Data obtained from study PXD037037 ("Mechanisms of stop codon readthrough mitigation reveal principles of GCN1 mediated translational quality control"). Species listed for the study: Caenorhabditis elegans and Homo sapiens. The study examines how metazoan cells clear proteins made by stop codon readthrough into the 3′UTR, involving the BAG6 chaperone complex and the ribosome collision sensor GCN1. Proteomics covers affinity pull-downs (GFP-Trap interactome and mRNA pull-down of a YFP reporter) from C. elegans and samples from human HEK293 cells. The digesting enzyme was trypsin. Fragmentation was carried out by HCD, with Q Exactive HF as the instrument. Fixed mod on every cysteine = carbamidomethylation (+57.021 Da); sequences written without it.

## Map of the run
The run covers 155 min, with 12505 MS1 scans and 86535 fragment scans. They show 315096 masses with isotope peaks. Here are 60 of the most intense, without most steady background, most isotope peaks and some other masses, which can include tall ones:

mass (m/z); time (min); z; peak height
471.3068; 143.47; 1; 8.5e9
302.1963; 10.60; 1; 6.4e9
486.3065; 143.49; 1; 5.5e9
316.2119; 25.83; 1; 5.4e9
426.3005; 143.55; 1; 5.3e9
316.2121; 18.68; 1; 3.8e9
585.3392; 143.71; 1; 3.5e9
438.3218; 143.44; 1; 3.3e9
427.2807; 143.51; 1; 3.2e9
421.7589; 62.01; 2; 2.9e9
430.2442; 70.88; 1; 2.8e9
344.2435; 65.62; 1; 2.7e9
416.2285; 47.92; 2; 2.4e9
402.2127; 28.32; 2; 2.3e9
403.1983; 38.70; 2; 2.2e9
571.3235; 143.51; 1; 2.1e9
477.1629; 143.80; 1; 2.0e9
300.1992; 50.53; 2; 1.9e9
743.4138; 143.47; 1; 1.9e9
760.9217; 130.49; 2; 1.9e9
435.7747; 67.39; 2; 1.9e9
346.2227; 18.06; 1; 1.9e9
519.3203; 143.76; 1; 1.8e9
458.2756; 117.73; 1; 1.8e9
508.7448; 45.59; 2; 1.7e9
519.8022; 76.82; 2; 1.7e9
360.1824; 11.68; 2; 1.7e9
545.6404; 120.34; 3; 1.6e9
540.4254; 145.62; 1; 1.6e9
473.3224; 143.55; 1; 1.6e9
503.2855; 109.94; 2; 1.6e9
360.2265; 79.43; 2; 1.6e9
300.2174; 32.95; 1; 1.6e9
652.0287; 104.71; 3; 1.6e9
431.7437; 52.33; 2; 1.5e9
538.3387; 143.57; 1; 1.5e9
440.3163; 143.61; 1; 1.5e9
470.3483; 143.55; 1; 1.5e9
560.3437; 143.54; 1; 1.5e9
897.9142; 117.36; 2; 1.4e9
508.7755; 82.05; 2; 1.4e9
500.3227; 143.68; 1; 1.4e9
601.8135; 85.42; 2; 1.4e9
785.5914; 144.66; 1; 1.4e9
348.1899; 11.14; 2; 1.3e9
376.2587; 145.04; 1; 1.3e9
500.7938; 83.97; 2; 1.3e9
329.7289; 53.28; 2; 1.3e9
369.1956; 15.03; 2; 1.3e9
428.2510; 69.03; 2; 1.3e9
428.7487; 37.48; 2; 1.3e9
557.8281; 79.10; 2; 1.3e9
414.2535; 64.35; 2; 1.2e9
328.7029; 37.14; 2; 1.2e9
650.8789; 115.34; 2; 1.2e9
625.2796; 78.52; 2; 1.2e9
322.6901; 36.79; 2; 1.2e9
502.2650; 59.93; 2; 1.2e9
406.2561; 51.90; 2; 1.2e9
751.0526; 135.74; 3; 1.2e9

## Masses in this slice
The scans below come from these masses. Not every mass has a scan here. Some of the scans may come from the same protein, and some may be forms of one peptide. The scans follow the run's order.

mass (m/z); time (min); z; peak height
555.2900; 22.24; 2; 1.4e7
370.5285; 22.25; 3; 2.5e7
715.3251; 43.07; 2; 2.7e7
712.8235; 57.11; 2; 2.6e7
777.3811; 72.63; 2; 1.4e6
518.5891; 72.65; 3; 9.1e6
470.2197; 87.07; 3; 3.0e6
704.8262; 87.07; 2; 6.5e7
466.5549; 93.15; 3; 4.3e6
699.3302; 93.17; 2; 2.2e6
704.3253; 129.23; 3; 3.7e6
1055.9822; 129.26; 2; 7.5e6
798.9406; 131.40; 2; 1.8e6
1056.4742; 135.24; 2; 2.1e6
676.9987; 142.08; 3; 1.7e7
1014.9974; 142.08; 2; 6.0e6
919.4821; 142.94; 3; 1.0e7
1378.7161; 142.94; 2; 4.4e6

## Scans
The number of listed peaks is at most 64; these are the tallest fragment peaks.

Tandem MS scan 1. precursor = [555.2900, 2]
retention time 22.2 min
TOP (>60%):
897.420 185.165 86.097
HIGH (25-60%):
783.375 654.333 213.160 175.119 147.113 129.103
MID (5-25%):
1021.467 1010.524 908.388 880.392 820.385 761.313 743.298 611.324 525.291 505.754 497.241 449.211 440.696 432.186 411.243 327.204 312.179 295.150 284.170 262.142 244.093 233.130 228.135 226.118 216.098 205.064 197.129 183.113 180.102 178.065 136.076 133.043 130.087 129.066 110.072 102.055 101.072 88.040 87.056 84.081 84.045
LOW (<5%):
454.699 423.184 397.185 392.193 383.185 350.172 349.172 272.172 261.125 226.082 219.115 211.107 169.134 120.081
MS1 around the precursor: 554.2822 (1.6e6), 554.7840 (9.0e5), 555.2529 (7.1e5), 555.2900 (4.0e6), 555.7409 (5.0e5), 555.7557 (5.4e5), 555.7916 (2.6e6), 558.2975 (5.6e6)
Shortlist:
  VLNEENVHR, secure
Ions assigned:
mz,ion
84.045,immonium E-H2O
86.097,immonium L/I
87.056,immonium N
102.055,immonium E
110.072,immonium H
175.119,y1
185.165,a2
213.160,b2
216.098,internal NE-CO
226.082,internal NE-H2O
228.135,internal LN
244.093,internal NE
295.150,y2-NH3
312.179,y2
327.204,b3
383.185,y6-H2O++
392.193,y6++
411.243,y3
440.696,y7-NH3++
449.211,y7++
497.241,y8-NH3++
505.754,y8++
525.291,y4
654.333,y5
783.375,y6
880.392,y7-NH3
897.420,y7

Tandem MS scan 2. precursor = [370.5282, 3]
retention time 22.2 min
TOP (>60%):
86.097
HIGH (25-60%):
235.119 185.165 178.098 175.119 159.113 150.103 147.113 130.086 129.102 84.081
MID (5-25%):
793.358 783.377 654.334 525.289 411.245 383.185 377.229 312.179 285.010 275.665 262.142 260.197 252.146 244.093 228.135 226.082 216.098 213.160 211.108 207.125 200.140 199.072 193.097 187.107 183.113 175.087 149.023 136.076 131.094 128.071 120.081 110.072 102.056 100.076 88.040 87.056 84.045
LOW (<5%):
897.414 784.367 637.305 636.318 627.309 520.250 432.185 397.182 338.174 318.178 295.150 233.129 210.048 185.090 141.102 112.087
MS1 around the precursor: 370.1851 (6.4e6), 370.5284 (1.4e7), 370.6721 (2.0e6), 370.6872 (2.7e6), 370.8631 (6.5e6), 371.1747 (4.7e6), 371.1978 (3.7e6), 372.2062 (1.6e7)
Same neutral mass as scan 1, at another charge and at about the same time. Recurring here: that scan's b2, y1, y2, y3, y4, y5, y6 and y7.
Shortlist:
  VLNEENVHR, secure
Ions assigned:
mz,ion
84.045,immonium E-H2O
86.097,immonium L/I
87.056,immonium N
102.056,immonium E
110.072,immonium H
112.087,immonium R-NH3
175.119,y1
185.165,a2
213.160,b2
295.150,y2-NH3
312.179,y2
383.185,y6-H2O++
411.245,y3
525.289,y4
636.318,y5-H2O
637.305,y5-NH3
654.334,y5
783.377,y6
897.414,y7

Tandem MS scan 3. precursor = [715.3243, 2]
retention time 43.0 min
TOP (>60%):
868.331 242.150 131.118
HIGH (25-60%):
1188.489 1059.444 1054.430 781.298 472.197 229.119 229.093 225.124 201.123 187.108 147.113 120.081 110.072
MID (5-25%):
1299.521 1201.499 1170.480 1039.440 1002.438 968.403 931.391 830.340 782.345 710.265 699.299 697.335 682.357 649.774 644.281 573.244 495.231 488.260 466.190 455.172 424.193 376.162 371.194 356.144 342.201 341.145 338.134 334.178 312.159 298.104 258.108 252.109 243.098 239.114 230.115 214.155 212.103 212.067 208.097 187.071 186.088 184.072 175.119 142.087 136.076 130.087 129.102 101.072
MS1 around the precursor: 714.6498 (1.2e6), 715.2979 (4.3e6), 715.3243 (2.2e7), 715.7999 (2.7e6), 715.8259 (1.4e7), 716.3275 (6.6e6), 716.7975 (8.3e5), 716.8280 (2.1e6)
Shortlist:
  IQEGATDAATHNAM, secure
Ions assigned:
mz,ion
101.072,immonium Q
110.072,immonium H
212.103,internal GAT-H2O
214.155,a2
225.124,b2-NH3
230.115,internal GAT
242.150,b2
258.108,internal EGA
371.194,b3
424.193,internal ATHN
455.172,y4-NH3
472.197,y4
573.244,y5
644.281,y6
649.774,y13-H2O++
830.340,y8
931.391,y9
1002.438,y10
1059.444,y11
1170.480,y12-H2O
1188.489,y12
1299.521,y13-NH3

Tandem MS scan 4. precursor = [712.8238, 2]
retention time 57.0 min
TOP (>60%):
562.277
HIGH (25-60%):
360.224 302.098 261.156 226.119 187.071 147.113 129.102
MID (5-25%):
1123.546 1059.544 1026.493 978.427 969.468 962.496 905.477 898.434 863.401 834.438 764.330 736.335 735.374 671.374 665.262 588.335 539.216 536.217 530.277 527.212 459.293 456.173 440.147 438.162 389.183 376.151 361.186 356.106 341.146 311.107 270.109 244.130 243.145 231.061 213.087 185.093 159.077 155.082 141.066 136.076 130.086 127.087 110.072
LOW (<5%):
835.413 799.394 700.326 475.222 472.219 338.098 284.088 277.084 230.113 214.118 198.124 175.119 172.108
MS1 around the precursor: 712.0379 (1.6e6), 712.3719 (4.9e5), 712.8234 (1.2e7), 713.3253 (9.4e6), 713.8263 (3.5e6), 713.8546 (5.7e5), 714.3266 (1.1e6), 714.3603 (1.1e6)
Shortlist:
  ADDPGAYM[+15.9949]EVVNK, secure
Ions assigned:
mz,ion
127.087,internal PG-CO
129.102,y1-H2O
130.086,y1-NH3
136.076,immonium Y
147.113,y1
155.082,internal PG
159.077,a2
185.093,internal DP-CO
187.071,b2
213.087,internal DP
214.118,internal VN
226.119,internal PGA
231.061,internal DD
243.145,y2-H2O
244.130,y2-NH3
261.156,y2
270.109,internal DPG
277.084,internal M[+15.9949]E
284.088,b3-H2O
302.098,b3
311.107,internal YM[+15.9949]
341.146,internal DPGA
360.224,y3
376.151,internal M[+15.9949]EV
389.183,internal PGAY
438.162,b5-H2O
440.147,internal YM[+15.9949]E
456.173,b5
459.293,y4
475.222,internal M[+15.9949]EVV
527.212,b6
530.277,y10-CH4SO++
536.217,internal PGAYM[+15.9949]
539.216,internal YM[+15.9949]EV
562.277,y10++
588.335,y5
665.262,internal PGAYM[+15.9949]E
671.374,y6-CH4SO
735.374,y6
834.438,y7-CH4SO
898.434,y7
905.477,y8-CH4SO
962.496,y9-CH4SO
969.468,y8
1026.493,y9
1059.544,y10-CH4SO
1123.546,y10

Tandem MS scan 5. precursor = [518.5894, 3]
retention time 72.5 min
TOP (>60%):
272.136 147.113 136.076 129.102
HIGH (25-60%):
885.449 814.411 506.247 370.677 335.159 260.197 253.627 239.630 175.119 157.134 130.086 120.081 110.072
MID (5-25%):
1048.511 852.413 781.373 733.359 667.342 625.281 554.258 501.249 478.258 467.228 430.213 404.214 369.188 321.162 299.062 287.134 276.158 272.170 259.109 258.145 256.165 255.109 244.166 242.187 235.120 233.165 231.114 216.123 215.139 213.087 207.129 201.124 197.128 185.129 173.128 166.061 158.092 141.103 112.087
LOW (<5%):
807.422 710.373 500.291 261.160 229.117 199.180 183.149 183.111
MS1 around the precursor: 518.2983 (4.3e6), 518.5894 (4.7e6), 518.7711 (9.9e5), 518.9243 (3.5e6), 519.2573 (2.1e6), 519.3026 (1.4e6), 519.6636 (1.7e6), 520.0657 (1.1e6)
Shortlist:
  RDPHYAFLSYER, secure
Ions assigned:
mz,ion
110.072,immonium H
112.087,immonium R-NH3
120.081,immonium F
136.076,immonium Y
158.092,y1-NH3
173.128,internal LS-CO
175.119,y1
183.111,internal LS-H2O
201.124,internal LS
213.087,internal DP
233.165,internal FL-CO
235.120,internal PH
253.627,b4++
255.109,b2-NH3
261.160,internal FL
272.136,b2
287.134,y2-NH3
335.159,b5++
369.188,b3
370.677,b6++
467.228,y3
506.247,b4
554.258,y4
667.342,y5
814.411,y6
885.449,y7
1048.511,y8
Probably mixed in: ALAGVFSDEK, 2+, precursor 518.77. Ions: y1 147.113, b2 185.129, b3 256.165, y2 276.158, y5 625.281, y7 781.373, y8 852.413

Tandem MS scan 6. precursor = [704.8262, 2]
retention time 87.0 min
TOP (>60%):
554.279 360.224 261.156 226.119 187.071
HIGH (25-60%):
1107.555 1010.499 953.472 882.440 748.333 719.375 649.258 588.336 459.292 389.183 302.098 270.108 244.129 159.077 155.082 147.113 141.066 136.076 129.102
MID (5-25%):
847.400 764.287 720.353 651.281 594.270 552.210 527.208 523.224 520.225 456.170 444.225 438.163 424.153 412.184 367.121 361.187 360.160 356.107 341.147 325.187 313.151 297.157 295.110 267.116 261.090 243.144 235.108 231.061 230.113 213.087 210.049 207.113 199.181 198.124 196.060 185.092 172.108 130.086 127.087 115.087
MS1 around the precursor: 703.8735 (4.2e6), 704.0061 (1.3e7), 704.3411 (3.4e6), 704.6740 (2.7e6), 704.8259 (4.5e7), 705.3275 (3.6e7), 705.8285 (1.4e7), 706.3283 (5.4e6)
Compared with scan 4, the neutral mass is about 16.00 Da lighter. Recurring here: scan 4's b3, b5, b6, y1, y2, y3, y4 and y5. Moved by the same mass: scan 4's y6 to 719.375, y7 to 882.440, y8 to 953.472, y9 to 1010.499, y10 to 1107.555.
Shortlist:
  ADDPGAYMEVVNK, secure
Ions assigned:
mz,ion
127.087,internal PG-CO
129.102,y1-H2O
130.086,y1-NH3
136.076,immonium Y
147.113,y1
155.082,internal PG
159.077,a2
185.092,internal DP-CO
187.071,b2
207.113,internal AY-CO
213.087,internal DP
226.119,internal PGA
231.061,internal DD
235.108,internal AY
243.144,y2-H2O
244.129,y2-NH3
261.090,internal ME
261.156,y2
267.116,internal YM-CO
270.108,internal DPG
295.110,internal YM
302.098,b3
341.147,internal DPGA
360.160,internal MEV
360.224,y3
389.183,internal PGAY
424.153,internal YME
438.163,b5-H2O
456.170,b5
459.292,y4
520.225,internal PGAYM
523.224,internal YMEV
527.208,b6
554.279,y10++
588.336,y5
719.375,y6
882.440,y7
953.472,y8
1010.499,y9
1107.555,y10

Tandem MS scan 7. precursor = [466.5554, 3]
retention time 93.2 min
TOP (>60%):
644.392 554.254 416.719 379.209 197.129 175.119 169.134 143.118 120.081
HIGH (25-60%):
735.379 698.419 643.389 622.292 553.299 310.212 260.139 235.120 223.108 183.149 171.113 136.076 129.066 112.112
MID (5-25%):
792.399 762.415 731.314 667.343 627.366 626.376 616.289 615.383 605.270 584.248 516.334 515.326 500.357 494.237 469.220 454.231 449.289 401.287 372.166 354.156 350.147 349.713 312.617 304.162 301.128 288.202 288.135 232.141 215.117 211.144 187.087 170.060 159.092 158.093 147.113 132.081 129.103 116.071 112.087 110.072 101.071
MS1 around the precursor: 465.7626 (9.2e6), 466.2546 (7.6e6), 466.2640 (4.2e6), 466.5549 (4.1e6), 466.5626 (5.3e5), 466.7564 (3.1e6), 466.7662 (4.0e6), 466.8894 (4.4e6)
Against scan 5, this peptide measures about 156.10 Da lighter. Shared peaks include that scan's y1, y4 and y5. Moved by the same mass: scan 5's b4 to 350.147 (b3 here).
Shortlist:
  DPHYAFLSYER, secure
Ions assigned:
mz,ion
110.072,immonium H
112.087,immonium R-NH3
120.081,immonium F
136.076,immonium Y
158.093,y1-NH3
175.119,y1
304.162,y2
350.147,b3
372.166,internal HYA
469.220,internal PHYA
554.254,y4
584.248,b5
616.289,internal PHYAF
667.343,y5
731.314,b6
Probably mixed in: GIM[+15.9949]DVLIR, 2+, precursor 466.77. Ions: b2 171.113, y2 288.202, y3 401.287, y4 500.357, y5 615.383, y6 762.415

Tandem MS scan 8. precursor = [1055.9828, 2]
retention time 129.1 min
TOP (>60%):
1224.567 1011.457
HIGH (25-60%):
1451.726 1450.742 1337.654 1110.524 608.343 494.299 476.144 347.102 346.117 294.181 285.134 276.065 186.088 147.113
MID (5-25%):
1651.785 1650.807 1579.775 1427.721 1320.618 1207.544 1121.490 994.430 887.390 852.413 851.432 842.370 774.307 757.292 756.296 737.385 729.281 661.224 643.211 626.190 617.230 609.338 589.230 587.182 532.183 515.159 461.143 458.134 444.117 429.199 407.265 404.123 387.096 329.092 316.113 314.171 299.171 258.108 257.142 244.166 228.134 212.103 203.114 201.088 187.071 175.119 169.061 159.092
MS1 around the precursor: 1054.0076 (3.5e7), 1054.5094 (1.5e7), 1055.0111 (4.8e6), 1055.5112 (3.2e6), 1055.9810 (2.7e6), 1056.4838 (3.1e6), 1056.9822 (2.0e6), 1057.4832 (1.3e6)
Shortlist:
  GQCDAELINVCNENSLFK, secure
Ions assigned:
mz,ion
147.113,y1
169.061,b2-NH3
186.088,b2
187.071,internal DA
201.088,internal AE
228.134,internal IN
276.065,internal CD
294.181,y2
314.171,internal AEL
316.113,internal DAE
329.092,b3-NH3
346.117,b3
347.102,internal CDA
404.123,internal QCD
407.265,y3
429.199,internal DAEL
444.117,b4-NH3
461.143,b4
476.144,internal CDAE
494.299,y4
515.159,b5-NH3
532.183,b5
608.343,y5
643.211,b6-H2O
661.224,b6
737.385,y6
756.296,b7-H2O
774.307,b7
851.432,y7
887.390,b8
994.430,y8-NH3
1011.457,y8
1110.524,y9
1207.544,y10-NH3
1224.567,y10
1320.618,y11-NH3
1337.654,y11
1450.742,y12
1579.775,y13
1650.807,y14

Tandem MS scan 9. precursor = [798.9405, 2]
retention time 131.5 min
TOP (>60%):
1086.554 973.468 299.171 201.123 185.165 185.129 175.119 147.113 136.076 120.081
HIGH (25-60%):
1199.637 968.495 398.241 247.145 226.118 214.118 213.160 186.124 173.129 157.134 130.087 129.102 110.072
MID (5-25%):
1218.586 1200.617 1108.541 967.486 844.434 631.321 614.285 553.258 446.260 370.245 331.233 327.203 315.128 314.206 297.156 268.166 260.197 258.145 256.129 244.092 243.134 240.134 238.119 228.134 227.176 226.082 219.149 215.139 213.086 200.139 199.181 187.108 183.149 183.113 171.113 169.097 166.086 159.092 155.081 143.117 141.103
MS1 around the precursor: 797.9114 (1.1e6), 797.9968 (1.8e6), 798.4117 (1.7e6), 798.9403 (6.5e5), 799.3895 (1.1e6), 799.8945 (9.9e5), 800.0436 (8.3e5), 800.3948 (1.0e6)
Shortlist:
  AINVLIENVNNLDR, secure
Ions assigned:
mz,ion
157.134,a2
175.119,y1
185.129,b2
299.171,b3
327.203,internal INV
370.245,a4
398.241,b4
614.285,y5-NH3
631.321,y5
844.434,y7
973.468,y8
1086.554,y9
1199.637,y10

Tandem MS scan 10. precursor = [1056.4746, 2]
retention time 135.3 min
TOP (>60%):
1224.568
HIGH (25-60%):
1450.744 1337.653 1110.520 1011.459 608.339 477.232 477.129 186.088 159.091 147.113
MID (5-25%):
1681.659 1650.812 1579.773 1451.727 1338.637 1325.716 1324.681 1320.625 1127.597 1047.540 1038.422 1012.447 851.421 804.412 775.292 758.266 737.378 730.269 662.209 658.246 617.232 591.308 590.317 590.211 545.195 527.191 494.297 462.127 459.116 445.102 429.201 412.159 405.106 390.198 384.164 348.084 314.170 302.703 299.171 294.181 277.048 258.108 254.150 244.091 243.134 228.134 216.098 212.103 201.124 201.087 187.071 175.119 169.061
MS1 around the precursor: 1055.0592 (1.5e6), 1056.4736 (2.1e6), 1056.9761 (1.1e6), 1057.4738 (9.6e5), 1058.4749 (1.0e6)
Compared with scan 8, this peptide measures about 0.98 Da heavier. Recurring here: that scan's y7, y8, y9, y10, y11, y12, y13 and y14. Shifted by that mass: that scan's b2 to 187.071, b4 to 462.127, b6 to 662.209, b7 to 775.292.
Shortlist:
  GQ[+0.9840]CDAELINVCNENSLFK, probable
Ions assigned:
mz,ion
147.113,y1
169.061,b2-H2O
187.071,b2
201.087,internal AE
201.124,internal SL
216.098,internal NE-CO
228.134,internal IN
243.134,internal EL
244.091,internal NE
294.181,y2
314.170,internal AEL
405.106,internal Q[+0.9840]CD
429.201,internal DAEL
445.102,b4-NH3
462.127,b4
494.297,y4
591.308,y5-NH3
608.339,y5
662.209,b6
737.378,y6
758.266,b7-NH3
775.292,b7
851.421,y7
1011.459,y8
1110.520,y9
1224.568,y10
1320.625,y11-NH3
1337.653,y11
1450.744,y12
1579.773,y13
1650.812,y14

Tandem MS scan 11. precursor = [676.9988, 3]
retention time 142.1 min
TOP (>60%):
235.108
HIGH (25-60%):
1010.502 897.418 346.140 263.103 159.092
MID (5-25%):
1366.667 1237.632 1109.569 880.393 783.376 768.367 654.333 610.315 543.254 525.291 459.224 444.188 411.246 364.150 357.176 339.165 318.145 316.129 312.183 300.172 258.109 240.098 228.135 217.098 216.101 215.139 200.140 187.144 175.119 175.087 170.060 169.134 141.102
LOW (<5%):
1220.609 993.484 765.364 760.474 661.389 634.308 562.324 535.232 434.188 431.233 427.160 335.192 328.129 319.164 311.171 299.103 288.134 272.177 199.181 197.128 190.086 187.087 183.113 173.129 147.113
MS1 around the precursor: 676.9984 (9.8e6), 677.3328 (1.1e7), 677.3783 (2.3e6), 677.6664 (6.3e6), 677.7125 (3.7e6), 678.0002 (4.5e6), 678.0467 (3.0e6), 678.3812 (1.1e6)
Compared with scan 1, the neutral mass is about 919.41 Da heavier. The peaks in common include scan 1's y1, y3, y4, y5, y6 and y7.
Shortlist:
  DFTLWEQVLNEENVHR, secure
Ions assigned:
mz,ion
159.092,immonium W
175.119,y1
187.144,internal TL-CO
197.128,internal TL-H2O
200.140,internal QV-CO
215.139,internal TL
228.135,internal QV
235.108,a2
240.098,internal EQ-H2O
258.109,internal EQ
263.103,b2
272.177,internal LW-CO
288.134,internal WE-CO
300.172,internal LW
316.129,internal WE
339.165,internal EQV-H2O
346.140,b3-H2O
357.176,internal EQV
364.150,b3
411.246,y3
444.188,internal WEQ
459.224,b4-H2O
525.291,y4
543.254,internal WEQV
610.315,y10-H2O++
654.333,y5
765.364,y6-H2O
768.367,y12-NH3++
783.376,y6
880.393,y7-NH3
897.418,y7
993.484,y8-NH3
1010.502,y8
1109.569,y9
1220.609,y10-NH3
1237.632,y10
1366.667,y11

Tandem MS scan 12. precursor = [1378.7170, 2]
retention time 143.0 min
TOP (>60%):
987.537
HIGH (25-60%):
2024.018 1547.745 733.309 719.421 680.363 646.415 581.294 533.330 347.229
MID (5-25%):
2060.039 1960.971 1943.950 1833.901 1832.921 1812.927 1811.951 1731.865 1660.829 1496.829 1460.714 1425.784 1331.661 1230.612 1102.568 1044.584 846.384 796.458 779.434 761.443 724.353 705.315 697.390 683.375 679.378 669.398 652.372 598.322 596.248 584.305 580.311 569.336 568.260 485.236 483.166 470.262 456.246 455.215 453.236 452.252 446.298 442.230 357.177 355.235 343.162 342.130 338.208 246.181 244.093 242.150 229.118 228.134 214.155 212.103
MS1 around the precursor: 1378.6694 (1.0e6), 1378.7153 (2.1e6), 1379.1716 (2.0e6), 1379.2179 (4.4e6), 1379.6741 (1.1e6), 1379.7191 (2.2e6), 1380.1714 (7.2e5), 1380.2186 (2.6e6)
Shortlist:
  QLIDQVVQTALSETQDPEDISVTVK, secure
Ions assigned:
mz,ion
214.155,a2
228.134,internal QV
229.118,internal ID
242.150,b2
244.093,internal DQ
246.181,y2
338.208,b3-NH3
342.130,internal DPE
343.162,internal DQV
347.229,y3
355.235,b3
357.177,internal IDQ
442.230,internal DQVV
446.298,y4
452.252,b4-H2O
453.236,b4-NH3
455.215,internal PEDI
456.246,internal IDQV
470.262,b4
533.330,y5
580.311,b5-H2O
581.294,b5-NH3
598.322,b5
646.415,y6
669.398,a6
679.378,b6-H2O
680.363,b6-NH3
697.390,b6
761.443,y7
779.434,b7-NH3
796.458,b7
987.537,y9
1102.568,y10
1230.612,y11
1331.661,y12
1460.714,y13
1547.745,y14
1660.829,y15
1731.865,y16
1832.921,y17
1943.950,y18-NH3
1960.971,y18
2060.039,y19

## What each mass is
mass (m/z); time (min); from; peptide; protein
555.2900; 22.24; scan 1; VLNEENVHR; chc-1
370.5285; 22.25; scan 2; VLNEENVHR; chc-1
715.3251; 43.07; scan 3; IQEGATDAATHNAM; chc-1
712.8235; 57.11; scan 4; ADDPGAYM[+15.9949]EVVNK; chc-1
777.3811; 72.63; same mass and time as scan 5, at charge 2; RDPHYAFLSYER; chc-1
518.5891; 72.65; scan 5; RDPHYAFLSYER; chc-1
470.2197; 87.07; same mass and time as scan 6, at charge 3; ADDPGAYMEVVNK; chc-1
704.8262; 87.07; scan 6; ADDPGAYMEVVNK; chc-1
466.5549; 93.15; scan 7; DPHYAFLSYER; chc-1
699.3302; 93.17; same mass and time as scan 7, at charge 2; DPHYAFLSYER; chc-1
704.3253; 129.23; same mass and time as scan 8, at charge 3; GQCDAELINVCNENSLFK; chc-1
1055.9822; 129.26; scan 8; GQCDAELINVCNENSLFK; chc-1
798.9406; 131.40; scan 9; AINVLIENVNNLDR; chc-1
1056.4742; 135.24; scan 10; GQ[+0.9840]CDAELINVCNENSLFK; chc-1
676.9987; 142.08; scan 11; DFTLWEQVLNEENVHR; chc-1
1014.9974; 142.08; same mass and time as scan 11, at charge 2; DFTLWEQVLNEENVHR; chc-1
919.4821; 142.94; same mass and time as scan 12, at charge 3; QLIDQVVQTALSETQDPEDISVTVK; chc-1
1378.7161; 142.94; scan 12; QLIDQVVQTALSETQDPEDISVTVK; chc-1

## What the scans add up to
- Scans 1, 2, 3, 4, 5, 6, 7, 8, 9, 10, 11 and 12: 9 peptides of Probable clathrin heavy chain 1 (chc-1, P34574). These scans cover residues 868-881, 914-943, 954-969, 971-995, 1083-1096 and 1133-1145 of its 1681 residues.